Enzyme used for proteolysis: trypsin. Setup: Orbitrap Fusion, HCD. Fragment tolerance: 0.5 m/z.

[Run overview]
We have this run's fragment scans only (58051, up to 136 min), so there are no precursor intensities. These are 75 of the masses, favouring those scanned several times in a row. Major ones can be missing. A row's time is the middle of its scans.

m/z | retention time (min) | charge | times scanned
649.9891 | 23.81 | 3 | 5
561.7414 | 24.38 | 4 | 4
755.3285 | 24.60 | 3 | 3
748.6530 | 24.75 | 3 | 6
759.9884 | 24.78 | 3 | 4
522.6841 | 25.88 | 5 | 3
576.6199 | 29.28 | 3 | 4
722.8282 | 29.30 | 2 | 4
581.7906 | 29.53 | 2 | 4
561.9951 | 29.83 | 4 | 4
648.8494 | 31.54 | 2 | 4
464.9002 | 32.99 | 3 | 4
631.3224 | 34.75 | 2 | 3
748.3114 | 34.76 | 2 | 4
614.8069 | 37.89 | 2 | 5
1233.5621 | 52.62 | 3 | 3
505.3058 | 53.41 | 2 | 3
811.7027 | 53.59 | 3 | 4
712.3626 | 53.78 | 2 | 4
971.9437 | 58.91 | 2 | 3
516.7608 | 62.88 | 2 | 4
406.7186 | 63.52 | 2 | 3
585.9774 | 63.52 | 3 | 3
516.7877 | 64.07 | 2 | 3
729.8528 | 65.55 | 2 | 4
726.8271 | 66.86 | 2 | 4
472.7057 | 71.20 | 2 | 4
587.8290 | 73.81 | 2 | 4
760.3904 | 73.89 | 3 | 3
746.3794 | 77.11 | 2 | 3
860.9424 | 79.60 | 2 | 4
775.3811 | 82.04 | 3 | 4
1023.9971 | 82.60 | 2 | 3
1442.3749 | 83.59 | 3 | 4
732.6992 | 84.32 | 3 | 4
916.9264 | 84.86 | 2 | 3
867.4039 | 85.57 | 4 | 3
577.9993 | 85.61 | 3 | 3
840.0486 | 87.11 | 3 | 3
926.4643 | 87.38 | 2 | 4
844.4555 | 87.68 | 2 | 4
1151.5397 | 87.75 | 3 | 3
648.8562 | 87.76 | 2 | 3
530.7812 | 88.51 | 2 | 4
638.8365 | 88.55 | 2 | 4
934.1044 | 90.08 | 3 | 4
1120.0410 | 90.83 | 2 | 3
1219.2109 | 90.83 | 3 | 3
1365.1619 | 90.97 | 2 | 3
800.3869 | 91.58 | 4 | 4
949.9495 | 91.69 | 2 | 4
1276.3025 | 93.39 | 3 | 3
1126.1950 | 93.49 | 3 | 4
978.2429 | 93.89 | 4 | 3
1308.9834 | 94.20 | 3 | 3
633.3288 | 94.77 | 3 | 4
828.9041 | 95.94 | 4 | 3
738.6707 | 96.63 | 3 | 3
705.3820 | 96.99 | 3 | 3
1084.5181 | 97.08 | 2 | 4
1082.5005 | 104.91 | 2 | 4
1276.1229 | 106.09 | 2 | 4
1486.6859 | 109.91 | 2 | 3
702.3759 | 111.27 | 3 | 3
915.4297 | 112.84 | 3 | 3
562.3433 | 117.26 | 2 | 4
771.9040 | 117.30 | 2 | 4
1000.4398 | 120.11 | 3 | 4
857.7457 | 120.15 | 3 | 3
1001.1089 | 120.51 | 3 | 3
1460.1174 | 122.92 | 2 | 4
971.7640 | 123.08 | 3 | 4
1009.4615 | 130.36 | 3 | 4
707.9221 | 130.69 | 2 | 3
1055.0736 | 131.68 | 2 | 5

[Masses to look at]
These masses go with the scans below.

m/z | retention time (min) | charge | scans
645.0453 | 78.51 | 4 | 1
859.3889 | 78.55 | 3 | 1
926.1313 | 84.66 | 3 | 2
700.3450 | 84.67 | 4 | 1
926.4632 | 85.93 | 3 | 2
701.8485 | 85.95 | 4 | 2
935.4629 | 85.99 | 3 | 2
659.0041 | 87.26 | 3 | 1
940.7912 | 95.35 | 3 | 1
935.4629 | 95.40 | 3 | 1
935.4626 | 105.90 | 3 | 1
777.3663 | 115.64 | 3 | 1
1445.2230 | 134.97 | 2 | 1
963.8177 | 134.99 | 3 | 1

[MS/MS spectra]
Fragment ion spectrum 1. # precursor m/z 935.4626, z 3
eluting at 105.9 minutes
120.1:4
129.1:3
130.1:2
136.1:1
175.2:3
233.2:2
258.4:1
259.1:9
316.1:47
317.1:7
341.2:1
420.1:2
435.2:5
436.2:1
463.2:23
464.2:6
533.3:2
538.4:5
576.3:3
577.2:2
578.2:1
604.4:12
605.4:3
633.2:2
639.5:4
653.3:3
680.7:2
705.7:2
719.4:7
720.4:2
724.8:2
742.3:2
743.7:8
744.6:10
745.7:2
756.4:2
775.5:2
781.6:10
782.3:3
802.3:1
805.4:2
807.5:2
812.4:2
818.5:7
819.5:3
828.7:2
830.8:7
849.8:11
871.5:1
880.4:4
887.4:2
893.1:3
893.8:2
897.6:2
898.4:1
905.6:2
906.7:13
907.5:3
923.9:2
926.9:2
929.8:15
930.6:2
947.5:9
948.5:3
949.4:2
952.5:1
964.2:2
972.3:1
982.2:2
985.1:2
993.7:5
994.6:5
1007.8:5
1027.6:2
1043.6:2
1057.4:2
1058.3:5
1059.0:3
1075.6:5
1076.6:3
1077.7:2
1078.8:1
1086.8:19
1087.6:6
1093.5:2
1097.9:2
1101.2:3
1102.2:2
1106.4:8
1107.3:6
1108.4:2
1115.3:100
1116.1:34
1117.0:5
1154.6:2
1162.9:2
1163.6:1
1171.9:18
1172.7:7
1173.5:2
Fragment matches:
175.2,y1
420.1,y3
604.4,y5
719.4,y6
818.5,y7
947.5,y8
1075.6,y9
538.4,y9^2
744.6,y13^2
828.7,y15^2
906.7,y16^2
964.2,y17^2
1086.8,y20^2
1115.3,y21^2
1171.9,y22^2
781.6,y22^3
849.8,y24^3
259.1,b2
316.1,b3
463.2,b4
576.3,b5
1043.6,b20^2
1101.2,b21^2
435.2,a4
1106.4,y21-H2O^2 or y21-NH3^2
120.1,imm(F)
464.2,b4 isotope
720.4,y6 isotope
948.5,y8 isotope
1076.6,y9 isotope
Rank 1: [+27.9949]-VMGFIGGTSDRPAPISDKEVDAIMNR [90%]

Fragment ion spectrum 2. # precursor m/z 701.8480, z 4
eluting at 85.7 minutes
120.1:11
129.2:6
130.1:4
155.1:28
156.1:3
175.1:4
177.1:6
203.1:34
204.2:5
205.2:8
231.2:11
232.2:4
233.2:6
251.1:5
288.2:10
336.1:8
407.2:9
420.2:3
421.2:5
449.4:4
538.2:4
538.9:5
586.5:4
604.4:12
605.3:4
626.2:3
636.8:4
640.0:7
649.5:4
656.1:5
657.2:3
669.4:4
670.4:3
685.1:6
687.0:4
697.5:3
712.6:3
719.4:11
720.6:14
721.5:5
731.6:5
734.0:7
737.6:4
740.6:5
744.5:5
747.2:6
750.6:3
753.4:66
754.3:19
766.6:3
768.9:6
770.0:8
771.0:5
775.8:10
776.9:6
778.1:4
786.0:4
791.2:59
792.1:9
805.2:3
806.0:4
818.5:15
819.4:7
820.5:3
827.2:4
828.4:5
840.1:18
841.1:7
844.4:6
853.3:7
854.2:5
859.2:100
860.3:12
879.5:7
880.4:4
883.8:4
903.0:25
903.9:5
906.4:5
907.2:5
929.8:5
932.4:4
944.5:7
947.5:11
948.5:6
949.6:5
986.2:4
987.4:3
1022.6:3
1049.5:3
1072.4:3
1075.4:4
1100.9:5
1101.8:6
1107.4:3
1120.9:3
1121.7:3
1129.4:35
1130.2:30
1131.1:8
Same neutral mass as scan 1, at another charge, but 20 min earlier. A modification may sit on another residue here, which would move the fragments between the two sites. The peaks in common include scan 1's y1, y3, y5, y6, y7, y8, y13^2 and y15^2.
Fragment matches:
175.1,y1
420.2,y3
604.4,y5
719.4,y6
818.5,y7
947.5,y8
744.5,y13^2
828.4,y15^2
1129.4,y21^2
753.4,y21^3
791.2,y22^3
859.2,y24^3
231.2,b2
288.2,b3
203.1,a2
407.2,a4
120.1,imm(F)
819.4,y7 isotope
948.5,y8 isotope
Rank 1: VMGFIGGTS[+27.9949]DRPAPISDKEVDAIMNR [60%]; alternatively VMGFIGGT[+27.9949]SDRPAPISDKEVDAIMNR [30%]; alternatively none of these [10%]
Localization is not certain.

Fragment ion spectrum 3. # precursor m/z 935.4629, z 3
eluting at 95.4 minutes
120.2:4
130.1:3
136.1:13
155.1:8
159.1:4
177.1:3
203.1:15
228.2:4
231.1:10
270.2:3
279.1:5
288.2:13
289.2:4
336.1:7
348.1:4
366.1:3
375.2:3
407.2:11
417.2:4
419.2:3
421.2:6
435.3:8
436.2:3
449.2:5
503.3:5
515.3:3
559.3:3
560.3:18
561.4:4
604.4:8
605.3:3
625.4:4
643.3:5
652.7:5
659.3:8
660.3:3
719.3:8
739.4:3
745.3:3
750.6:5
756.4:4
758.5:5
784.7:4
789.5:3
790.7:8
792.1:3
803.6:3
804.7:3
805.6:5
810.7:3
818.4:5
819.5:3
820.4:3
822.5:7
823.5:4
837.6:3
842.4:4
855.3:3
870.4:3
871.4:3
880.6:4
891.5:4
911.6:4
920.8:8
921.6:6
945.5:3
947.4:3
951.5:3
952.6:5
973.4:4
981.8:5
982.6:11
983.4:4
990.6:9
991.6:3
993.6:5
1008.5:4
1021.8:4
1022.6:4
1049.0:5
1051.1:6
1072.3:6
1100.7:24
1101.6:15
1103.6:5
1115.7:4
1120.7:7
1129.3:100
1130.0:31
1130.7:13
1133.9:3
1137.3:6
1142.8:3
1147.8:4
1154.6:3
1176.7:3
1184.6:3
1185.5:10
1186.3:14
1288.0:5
The same precursor as scan 1, but 10 min earlier. A modification may sit on another residue here, which would move the fragments between the two sites. Recurring here: that scan's y5, y6 and y7.
Fragment matches:
604.4,y5
719.3,y6
818.4,y7
1100.7,y20^2
1129.3,y21^2
1185.5,y22^2
231.1,b2
288.2,b3
435.3,b4
417.2,b4-H2O
203.1,a2
407.2,a4
920.8,y16^2 or b18-H2O^2
120.2,imm(F)
436.2,b4 isotope
819.5,y7 isotope
Rank 1: VMGFIGGTSDRPAPISDK[+27.9949]EVDAIMNR [65%]; alternatively VMGFIGGTSDRPAPIS[+27.9949]DKEVDAIMNR [20%]
Localization is not certain.

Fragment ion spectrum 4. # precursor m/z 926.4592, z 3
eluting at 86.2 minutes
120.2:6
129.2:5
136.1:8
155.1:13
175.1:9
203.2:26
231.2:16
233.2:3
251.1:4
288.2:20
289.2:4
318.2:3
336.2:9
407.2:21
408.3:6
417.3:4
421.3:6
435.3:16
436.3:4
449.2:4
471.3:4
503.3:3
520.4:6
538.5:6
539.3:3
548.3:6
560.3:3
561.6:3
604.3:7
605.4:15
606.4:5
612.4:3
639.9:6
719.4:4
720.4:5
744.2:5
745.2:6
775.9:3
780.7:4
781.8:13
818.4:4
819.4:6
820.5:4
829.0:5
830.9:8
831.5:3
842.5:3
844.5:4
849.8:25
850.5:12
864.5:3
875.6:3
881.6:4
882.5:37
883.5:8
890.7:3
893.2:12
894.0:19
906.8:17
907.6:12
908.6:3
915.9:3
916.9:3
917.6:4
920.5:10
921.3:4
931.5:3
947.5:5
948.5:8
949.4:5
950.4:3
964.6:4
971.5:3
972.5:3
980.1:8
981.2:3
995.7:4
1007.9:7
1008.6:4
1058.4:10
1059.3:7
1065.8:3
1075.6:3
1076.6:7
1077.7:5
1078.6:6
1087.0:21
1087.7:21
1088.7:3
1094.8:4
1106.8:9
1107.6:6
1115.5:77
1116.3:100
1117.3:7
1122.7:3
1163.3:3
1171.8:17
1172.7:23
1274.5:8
Relative to scan 1, this peptide measures about 27.01 Da lighter. The peaks in common include that scan's y1, y15^2, y17^2, y21^2, y22^3 and y24^3.
Fragment matches:
175.1,y1
421.3,y3
720.4,y6
819.4,y7
948.5,y8
1076.6,y9
829.0,y15^2
964.6,y17^2
1058.4,y19^2
1115.5,y21^2
781.8,y22^3
830.9,y23^3
849.8,y24^3
231.2,b2
288.2,b3
435.3,b4
548.3,b5
850.5,b9
980.1,b19^2
1122.7,b22^2
931.5,y8-NH3
1106.8,y21-H2O^2
947.5,b10-H2O
203.2,a2
605.4,y5 or b6
1087.0,y20^2 or b21^2
920.5,parent-H2O^3
120.2,imm(F)
436.3,b4 isotope
820.5,y7 isotope
949.4,y8 isotope
1077.7,y9 isotope
Rank 1: VMGFIGGTSDRPAPISDKEVDAIMN[+0.9840]R [75%]; alternatively none of these [25%]

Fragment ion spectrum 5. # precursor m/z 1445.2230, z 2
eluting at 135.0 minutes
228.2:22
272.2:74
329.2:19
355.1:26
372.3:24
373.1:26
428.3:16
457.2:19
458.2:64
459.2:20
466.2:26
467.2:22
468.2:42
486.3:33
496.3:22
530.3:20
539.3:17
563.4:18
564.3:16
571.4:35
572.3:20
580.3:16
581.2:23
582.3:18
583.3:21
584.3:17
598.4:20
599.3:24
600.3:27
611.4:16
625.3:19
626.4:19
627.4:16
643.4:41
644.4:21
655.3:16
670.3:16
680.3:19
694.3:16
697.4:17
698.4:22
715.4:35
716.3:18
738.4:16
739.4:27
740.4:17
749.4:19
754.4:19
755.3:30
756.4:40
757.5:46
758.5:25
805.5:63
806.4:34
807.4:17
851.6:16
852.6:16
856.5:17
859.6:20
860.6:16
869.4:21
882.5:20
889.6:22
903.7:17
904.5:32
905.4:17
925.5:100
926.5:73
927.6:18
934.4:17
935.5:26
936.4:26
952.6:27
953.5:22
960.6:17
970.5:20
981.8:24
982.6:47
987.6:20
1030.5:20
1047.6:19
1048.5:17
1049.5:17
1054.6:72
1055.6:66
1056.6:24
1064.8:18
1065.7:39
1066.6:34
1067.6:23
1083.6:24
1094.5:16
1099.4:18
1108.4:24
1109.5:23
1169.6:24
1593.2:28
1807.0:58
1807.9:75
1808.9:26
Fragment matches:
458.2,y3
571.4,y4
757.5,y5
925.5,y7
1054.6,y8
1169.6,y9
1807.0,y16
960.6,y17^2
373.1,b4
486.3,b5
600.3,b6
715.4,b7
869.4,b9
970.5,b10
1083.6,b11
739.4,y5-H2O
355.1,b4-H2O
468.2,b5-H2O
583.3,b6-NH3
697.4,b7-H2O
698.4,b7-NH3
754.4,b8-H2O
755.3,b8-NH3
272.2,y2 or b3
459.2,y3 isotope
716.3,b7 isotope
740.4,y5-H2O isotope
758.5,y5 isotope
926.5,y7 isotope
Rank 1: N[+0.9840]GVTLNDGPTLPAGAELVDEPAWLWPR [95%]

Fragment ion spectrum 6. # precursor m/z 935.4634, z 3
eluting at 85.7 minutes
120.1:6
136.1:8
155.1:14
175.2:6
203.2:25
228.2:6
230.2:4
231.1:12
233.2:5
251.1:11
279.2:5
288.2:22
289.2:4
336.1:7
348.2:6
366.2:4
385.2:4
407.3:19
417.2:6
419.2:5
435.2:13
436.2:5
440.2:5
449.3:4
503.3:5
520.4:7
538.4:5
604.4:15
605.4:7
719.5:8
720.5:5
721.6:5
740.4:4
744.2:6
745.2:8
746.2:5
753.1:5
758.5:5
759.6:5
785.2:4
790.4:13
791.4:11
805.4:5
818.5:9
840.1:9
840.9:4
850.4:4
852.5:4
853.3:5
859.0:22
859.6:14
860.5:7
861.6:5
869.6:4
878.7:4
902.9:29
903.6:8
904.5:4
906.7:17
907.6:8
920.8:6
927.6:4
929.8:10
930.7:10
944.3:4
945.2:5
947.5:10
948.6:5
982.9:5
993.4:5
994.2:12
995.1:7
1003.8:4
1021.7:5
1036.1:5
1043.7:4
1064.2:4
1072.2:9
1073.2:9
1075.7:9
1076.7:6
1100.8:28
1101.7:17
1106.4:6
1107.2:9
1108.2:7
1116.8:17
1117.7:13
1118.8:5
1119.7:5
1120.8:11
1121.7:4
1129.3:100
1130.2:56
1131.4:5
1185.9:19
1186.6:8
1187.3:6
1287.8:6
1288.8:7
Fragment matches:
175.2,y1
604.4,y5
818.5,y7
947.5,y8
1075.7,y9
906.7,y16^2
1021.7,y18^2
1072.2,y19^2
1100.8,y20^2
1129.3,y21^2
1185.9,y22^2
840.1,y23^3
1287.8,y24^2
859.0,y24^3
231.1,b2
288.2,b3
435.2,b4
993.4,b10
994.2,b19^2
1043.7,b20^2
417.2,b4-H2O
203.2,a2
407.3,a4
120.1,imm(F)
436.2,b4 isotope
948.6,y8 isotope
1076.7,y9 isotope
Rank 1: VMGFIGGTS[+27.9949]DRPAPISDKEVDAIMNR [50%]; alternatively VMGFIGGTSDRPAPIS[+27.9949]DKEVDAIMNR [20%]; alternatively VMGFIGGT[+27.9949]SDRPAPISDKEVDAIMNR [15%]; alternatively none of these [15%]
Localization is not certain.

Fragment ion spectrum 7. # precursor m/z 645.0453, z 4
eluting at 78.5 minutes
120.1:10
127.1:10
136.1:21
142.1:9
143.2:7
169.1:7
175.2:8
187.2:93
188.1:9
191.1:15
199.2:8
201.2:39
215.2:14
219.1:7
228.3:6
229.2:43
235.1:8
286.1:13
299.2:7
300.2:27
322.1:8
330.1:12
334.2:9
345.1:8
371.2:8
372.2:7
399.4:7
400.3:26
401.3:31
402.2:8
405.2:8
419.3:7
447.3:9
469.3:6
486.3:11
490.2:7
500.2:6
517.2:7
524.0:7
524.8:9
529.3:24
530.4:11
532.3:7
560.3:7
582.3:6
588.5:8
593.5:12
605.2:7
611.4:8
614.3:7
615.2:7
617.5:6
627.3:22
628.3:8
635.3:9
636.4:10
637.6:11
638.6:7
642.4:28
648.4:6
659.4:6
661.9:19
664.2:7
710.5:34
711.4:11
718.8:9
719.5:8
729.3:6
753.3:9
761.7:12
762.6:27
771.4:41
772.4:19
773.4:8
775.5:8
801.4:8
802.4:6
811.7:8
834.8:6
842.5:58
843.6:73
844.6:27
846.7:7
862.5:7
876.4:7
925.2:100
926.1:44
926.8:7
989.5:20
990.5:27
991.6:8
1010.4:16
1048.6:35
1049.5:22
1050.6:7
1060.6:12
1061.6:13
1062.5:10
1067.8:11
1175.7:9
Fragment matches:
175.2,y1
322.1,y2
1048.6,y9
524.8,y9^2
593.5,y10^2
661.9,y11^2
710.5,y12^2
761.7,y13^2
843.6,y14^2
925.2,y15^2
1010.4,y17^2
1067.8,y18^2
215.2,b2
330.1,b3
615.2,b6
187.2,a2
120.1,imm(F)
136.1,imm(Y)
1049.5,y9 isotope
Rank 1: DVDLDGIYYCPHHPQGSVEEFR selected as M+1 [90%]

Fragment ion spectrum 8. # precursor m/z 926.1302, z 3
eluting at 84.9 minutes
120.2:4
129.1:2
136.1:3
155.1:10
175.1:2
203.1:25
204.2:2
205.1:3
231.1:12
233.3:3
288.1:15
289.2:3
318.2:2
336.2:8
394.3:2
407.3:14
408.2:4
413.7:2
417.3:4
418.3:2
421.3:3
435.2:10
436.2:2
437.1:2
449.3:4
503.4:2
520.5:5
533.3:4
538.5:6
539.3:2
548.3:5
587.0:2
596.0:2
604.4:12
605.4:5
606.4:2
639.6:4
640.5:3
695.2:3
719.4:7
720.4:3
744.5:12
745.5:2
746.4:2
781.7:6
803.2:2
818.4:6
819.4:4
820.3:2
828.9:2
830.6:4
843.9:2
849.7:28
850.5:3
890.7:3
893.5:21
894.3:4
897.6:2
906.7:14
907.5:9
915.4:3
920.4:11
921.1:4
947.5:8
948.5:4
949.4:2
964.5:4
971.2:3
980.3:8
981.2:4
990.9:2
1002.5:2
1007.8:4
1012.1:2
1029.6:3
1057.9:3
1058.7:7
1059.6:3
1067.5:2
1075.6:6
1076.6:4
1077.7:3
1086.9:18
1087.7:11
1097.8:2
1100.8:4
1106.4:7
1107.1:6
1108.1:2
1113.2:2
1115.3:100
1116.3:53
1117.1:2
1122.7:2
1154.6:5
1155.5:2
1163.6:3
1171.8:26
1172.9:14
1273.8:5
Compared with scan 1, this peptide measures about 28.00 Da lighter. The peaks in common include scan 1's y6, y7, y8, y9, y13^2, y21^2, y22^2 and y24^3. Shifted by that mass, divided by the ion's charge: scan 1's b2 to 231.1, b3 to 288.1, b4 to 435.2, b5 to 548.3, b20^2 to 1029.6.
Fragment matches:
175.1,y1
533.3,y4
604.4,y5
719.4,y6
818.4,y7
947.5,y8
1075.6,y9
744.5,y13^2
1115.3,y21^2
1171.8,y22^2
1273.8,y24^2
849.7,y24^3
893.5,y25^3
231.1,b2
288.1,b3
435.2,b4
548.3,b5
850.5,b9
915.4,b18^2
1029.6,b20^2
1122.7,b22^2
203.1,a2
906.7,y16^2 or b18-H2O^2
1086.9,y20^2 or b21^2
920.4,parent-H2O^3
120.2,imm(F)
436.2,b4 isotope
720.4,y6 isotope
948.5,y8 isotope
1076.6,y9 isotope
Rank 1: VMGFIGGTSDRPAPISDKEVDAIMNR [99%]

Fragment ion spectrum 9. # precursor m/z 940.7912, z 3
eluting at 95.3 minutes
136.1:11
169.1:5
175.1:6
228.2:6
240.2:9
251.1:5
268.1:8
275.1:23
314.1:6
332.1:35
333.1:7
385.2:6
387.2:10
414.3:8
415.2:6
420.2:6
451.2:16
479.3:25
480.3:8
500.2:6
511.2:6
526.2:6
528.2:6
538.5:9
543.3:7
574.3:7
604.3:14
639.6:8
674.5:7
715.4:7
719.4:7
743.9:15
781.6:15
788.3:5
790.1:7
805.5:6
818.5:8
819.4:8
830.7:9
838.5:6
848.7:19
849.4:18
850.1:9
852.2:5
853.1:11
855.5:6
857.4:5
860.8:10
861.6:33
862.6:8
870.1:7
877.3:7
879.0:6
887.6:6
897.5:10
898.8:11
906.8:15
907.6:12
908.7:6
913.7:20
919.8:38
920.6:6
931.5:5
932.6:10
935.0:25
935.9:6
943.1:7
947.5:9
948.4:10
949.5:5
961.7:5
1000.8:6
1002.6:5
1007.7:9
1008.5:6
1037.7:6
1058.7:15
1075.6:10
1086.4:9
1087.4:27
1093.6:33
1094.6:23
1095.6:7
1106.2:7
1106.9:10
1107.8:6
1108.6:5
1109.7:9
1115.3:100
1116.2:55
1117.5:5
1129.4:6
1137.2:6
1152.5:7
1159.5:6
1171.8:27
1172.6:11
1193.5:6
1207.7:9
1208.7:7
Compared with scan 1, the neutral mass is about 15.99 Da heavier. The peaks in common include scan 1's y8, y9, y9^2, y16^2, y20^2, y21^2, y22^2 and y22^3. Moved by the same mass: that scan's b2 to 275.1, b3 to 332.1, b4 to 479.3.
Fragment matches:
175.1,y1
420.2,y3
604.3,y5
719.4,y6
818.5,y7
947.5,y8
1075.6,y9
538.5,y9^2
639.6,y11^2
906.8,y16^2
1007.7,y18^2
1086.4,y20^2
1115.3,y21^2
743.9,y21^3
1171.8,y22^2
781.6,y22^3
830.7,y23^3
898.8,y25^3
275.1,b2
332.1,b3
479.3,b4
1172.6,y10-H2O
897.5,y16-H2O^2
314.1,b3-H2O
451.2,a4
935.0,parent-H2O^3
480.3,b4 isotope
Rank 1: [+27.9949]-VM[+15.9949]GFIGGTSDRPAPISDKEVDAIMNR [85%]; alternatively none of these [15%]

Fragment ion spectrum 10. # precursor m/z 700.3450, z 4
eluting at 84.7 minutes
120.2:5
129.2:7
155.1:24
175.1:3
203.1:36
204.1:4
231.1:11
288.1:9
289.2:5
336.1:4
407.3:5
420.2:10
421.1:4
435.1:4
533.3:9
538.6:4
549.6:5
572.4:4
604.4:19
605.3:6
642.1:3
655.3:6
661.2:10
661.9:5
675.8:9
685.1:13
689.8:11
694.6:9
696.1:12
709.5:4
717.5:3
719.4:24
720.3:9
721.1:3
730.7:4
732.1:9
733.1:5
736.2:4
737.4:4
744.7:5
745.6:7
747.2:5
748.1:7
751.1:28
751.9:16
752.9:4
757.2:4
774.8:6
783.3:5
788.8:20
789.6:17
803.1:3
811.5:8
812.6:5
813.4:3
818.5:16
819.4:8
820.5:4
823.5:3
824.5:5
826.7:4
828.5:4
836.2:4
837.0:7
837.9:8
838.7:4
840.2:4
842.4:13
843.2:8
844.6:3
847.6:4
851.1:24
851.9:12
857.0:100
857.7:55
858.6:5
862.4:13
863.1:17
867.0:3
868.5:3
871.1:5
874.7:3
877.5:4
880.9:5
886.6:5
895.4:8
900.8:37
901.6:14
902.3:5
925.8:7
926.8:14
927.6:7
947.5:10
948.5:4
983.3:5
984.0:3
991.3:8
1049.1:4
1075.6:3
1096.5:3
Relative to scan 8, the neutral mass is about 21.98 Da heavier. The peaks in common include that scan's b3, y1, y4, y5, y6, y7, y8 and y9. Moved by the same mass, divided by the ion's charge: scan 8's b18^2 to 926.8, y24^3 to 857.0, y25^3 to 900.8.
Fragment matches:
175.1,y1
420.2,y3
533.3,y4
604.4,y5
719.4,y6
818.5,y7
947.5,y8
1075.6,y9
828.5,y15^2
751.1,y21^3
788.8,y22^3
857.0,y24^3
900.8,y25^3
231.1,b2
288.1,b3
862.4,b17^2
926.8,b18^2
661.2,b19^3
203.1,a2
837.9,y23^3 or b24^3
120.2,imm(F)
421.1,y3 isotope
720.3,y6 isotope
948.5,y8 isotope
Rank 1: VMGFIGGTSDRPAPISDKEVDAIMNR + a sodium ion in place of a proton (+21.982 Da) (site open) [90%]

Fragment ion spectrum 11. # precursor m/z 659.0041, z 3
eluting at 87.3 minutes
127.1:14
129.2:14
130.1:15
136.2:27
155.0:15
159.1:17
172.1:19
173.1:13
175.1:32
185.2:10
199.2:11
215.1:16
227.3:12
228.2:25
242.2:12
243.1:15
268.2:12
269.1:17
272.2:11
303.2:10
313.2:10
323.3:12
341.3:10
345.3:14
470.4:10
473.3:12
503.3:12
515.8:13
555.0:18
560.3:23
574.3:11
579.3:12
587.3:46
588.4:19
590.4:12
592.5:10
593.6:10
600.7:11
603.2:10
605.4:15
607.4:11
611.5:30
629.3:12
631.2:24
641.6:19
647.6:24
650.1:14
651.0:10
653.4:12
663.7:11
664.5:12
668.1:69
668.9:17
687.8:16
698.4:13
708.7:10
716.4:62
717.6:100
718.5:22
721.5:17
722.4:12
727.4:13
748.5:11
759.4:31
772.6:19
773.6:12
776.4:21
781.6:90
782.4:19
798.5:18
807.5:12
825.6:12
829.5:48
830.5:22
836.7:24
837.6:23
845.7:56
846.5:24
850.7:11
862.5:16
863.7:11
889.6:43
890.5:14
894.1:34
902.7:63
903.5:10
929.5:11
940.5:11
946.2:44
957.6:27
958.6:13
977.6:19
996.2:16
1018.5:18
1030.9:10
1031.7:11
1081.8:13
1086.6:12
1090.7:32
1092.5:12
Fragment matches: none
Rank 1: no peptide assigned

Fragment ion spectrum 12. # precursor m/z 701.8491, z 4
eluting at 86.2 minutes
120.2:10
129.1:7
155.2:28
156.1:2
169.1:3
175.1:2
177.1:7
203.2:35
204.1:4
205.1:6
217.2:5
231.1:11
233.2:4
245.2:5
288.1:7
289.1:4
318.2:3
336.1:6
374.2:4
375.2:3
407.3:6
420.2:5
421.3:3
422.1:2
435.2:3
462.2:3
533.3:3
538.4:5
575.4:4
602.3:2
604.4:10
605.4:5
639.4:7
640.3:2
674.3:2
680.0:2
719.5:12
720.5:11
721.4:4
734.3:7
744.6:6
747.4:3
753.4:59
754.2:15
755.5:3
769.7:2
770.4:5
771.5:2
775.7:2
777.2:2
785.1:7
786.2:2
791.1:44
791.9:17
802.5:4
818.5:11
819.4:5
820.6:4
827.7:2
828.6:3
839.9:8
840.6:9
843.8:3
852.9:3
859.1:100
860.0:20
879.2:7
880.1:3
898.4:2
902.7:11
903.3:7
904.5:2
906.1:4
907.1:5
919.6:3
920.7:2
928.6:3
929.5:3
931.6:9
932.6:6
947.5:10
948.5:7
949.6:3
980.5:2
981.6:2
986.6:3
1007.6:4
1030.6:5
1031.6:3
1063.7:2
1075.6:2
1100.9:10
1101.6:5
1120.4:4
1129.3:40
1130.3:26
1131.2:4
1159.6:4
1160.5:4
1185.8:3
The same neutral mass as scan 1, at another charge, but 20 min earlier. A modification may sit on another residue here, which would move the fragments between the two sites. Shared peaks include that scan's y1, y3, y5, y6, y7, y8 and y9.
Fragment matches:
175.1,y1
420.2,y3
533.3,y4
604.4,y5
719.5,y6
818.5,y7
947.5,y8
1075.6,y9
1007.6,y18^2
1129.3,y21^2
753.4,y21^3
791.1,y22^3
859.1,y24^3
902.7,y25^3
231.1,b2
288.1,b3
435.2,b4
203.2,a2
839.9,y23^3 or b24^3
1100.9,y20^2 or b21^2
120.2,imm(F)
948.5,y8 isotope
Rank 1: VMGFIGGT[+27.9949]SDRPAPISDKEVDAIMNR [55%]; alternatively VMGFIGGTS[+27.9949]DRPAPISDKEVDAIMNR [30%]; alternatively none of these [15%]
Localization is not certain.

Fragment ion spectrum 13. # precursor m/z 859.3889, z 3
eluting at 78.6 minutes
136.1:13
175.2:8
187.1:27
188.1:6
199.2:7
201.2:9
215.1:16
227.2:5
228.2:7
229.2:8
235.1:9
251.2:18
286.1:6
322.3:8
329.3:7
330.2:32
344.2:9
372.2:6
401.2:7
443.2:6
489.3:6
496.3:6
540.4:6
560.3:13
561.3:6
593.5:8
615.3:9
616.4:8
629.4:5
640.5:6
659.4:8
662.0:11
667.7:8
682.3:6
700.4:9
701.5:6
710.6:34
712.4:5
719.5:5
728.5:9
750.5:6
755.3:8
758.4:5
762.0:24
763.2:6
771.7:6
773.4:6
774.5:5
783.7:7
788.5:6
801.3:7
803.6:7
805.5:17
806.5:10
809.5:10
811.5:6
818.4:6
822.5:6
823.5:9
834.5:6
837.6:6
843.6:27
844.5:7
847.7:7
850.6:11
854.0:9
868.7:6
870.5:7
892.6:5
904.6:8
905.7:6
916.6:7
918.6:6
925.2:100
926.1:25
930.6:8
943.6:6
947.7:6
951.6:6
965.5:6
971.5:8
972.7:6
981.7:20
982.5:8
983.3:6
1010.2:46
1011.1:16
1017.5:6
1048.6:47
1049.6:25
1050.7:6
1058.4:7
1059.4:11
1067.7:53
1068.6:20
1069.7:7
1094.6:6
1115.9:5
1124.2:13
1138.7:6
Fragment matches:
175.2,y1
322.3,y2
823.5,y7
951.6,y8
1048.6,y9
593.5,y10^2
662.0,y11^2
710.6,y12^2
762.0,y13^2
843.6,y14^2
925.2,y15^2
981.7,y16^2
1010.2,y17^2
1067.7,y18^2
1124.2,y19^2
215.1,b2
330.2,b3
443.2,b4
615.3,b6
728.5,b7
805.5,y7-H2O
187.1,a2
700.4,a7
136.1,imm(Y)
806.5,y7-H2O isotope
1049.6,y9 isotope
Rank 1: DVDLDGIYYCPHHPQGSVEEFR [90%]

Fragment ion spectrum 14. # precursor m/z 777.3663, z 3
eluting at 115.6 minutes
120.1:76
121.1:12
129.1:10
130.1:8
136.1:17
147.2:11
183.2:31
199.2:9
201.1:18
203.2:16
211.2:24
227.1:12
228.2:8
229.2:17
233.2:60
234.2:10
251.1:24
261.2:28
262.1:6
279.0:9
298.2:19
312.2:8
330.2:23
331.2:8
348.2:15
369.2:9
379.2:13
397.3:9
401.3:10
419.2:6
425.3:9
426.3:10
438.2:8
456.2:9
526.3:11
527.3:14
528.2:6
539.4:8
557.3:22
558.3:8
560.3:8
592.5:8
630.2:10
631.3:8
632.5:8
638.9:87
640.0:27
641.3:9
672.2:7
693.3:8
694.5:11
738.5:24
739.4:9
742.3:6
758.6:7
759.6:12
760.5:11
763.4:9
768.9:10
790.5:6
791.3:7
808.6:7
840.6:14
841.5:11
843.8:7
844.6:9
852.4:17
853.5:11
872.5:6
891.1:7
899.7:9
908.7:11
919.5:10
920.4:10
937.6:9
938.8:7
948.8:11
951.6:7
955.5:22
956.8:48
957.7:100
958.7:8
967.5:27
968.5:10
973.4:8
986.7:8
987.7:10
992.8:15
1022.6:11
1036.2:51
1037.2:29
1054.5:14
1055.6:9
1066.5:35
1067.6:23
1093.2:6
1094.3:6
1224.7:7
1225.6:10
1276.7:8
Fragment matches:
147.2,y1
693.3,y5
419.2,y7^2
203.2,b3^2
791.3,b6
920.4,b7
526.3,b8^2
956.8,b17^2
129.1,y1-H2O
763.4,y6-NH3 or a6
120.1,imm(F)
136.1,imm(Y)
Rank 1: KIYQEEEMPESGAGSEFNRK selected as M+1 [95%]

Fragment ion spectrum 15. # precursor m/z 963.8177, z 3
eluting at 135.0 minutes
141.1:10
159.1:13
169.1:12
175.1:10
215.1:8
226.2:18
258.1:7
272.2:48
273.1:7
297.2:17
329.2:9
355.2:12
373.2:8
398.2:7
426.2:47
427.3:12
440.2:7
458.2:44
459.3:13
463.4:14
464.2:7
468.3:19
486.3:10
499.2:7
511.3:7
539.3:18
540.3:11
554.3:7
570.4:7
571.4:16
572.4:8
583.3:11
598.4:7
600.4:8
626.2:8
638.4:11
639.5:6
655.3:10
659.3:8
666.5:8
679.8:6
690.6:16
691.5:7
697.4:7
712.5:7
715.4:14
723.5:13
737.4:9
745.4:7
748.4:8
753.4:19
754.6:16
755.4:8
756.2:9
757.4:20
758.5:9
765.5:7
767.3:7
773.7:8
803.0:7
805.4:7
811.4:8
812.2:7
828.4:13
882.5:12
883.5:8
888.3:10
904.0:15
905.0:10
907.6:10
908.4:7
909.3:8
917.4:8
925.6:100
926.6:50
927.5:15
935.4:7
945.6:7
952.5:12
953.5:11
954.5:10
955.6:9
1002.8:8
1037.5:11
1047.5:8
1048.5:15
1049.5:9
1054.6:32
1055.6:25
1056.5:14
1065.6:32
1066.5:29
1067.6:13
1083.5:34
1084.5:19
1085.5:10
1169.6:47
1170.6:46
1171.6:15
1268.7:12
Same neutral mass as scan 5, in a different charge state and at about the same time. The peaks in common include scan 5's b7, b11, y3, y4, y5, y7, y8 and y9.
Fragment matches:
175.1,y1
458.2,y3
571.4,y4
757.4,y5
828.4,y6
925.6,y7
463.4,y7^2
1054.6,y8
1169.6,y9
1268.7,y10
904.0,y16^2
373.2,b4
486.3,b5
600.4,b6
715.4,b7
1083.5,b11
690.6,b15^2
440.2,y3-H2O
554.3,y4-NH3
1037.5,y8-NH3
355.2,b4-H2O
468.3,b5-H2O
583.3,b6-NH3
697.4,b7-H2O
952.5,b10-H2O
1065.6,b11-H2O
272.2,y2 or b3
159.1,imm(W)
459.3,y3 isotope
758.5,y5 isotope
926.6,y7 isotope
1084.5,b11 isotope
Rank 1: N[+0.9840]GVTLNDGPTLPAGAELVDEPAWLWPR [95%]

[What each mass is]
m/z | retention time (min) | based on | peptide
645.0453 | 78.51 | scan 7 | DVDLDGIYYCPHHPQGSVEEFR selected as M+1
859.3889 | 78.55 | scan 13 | DVDLDGIYYCPHHPQGSVEEFR
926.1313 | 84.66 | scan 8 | VMGFIGGTSDRPAPISDKEVDAIMNR
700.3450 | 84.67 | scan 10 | VMGFIGGTSDRPAPISDKEVDAIMNR with a sodium ion in place of a proton (+21.982 Da) (unlocalised)
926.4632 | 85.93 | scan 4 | VMGFIGGTSDRPAPISDKEVDAIMN[+0.9840]R (uncertain)
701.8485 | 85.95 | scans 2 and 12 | VMGFIGGTS[+27.9949]DRPAPISDKEVDAIMNR (site uncertain)
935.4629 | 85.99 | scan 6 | VMGFIGGTS[+27.9949]DRPAPISDKEVDAIMNR (site uncertain)
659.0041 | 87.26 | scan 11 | unknown
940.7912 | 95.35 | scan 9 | [+27.9949]-VM[+15.9949]GFIGGTSDRPAPISDKEVDAIMNR
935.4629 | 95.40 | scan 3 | VMGFIGGTSDRPAPISDK[+27.9949]EVDAIMNR (site uncertain)
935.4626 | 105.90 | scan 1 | [+27.9949]-VMGFIGGTSDRPAPISDKEVDAIMNR
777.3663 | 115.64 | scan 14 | KIYQEEEMPESGAGSEFNRK selected as M+1
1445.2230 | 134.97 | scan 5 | N[+0.9840]GVTLNDGPTLPAGAELVDEPAWLWPR
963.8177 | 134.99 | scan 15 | N[+0.9840]GVTLNDGPTLPAGAELVDEPAWLWPR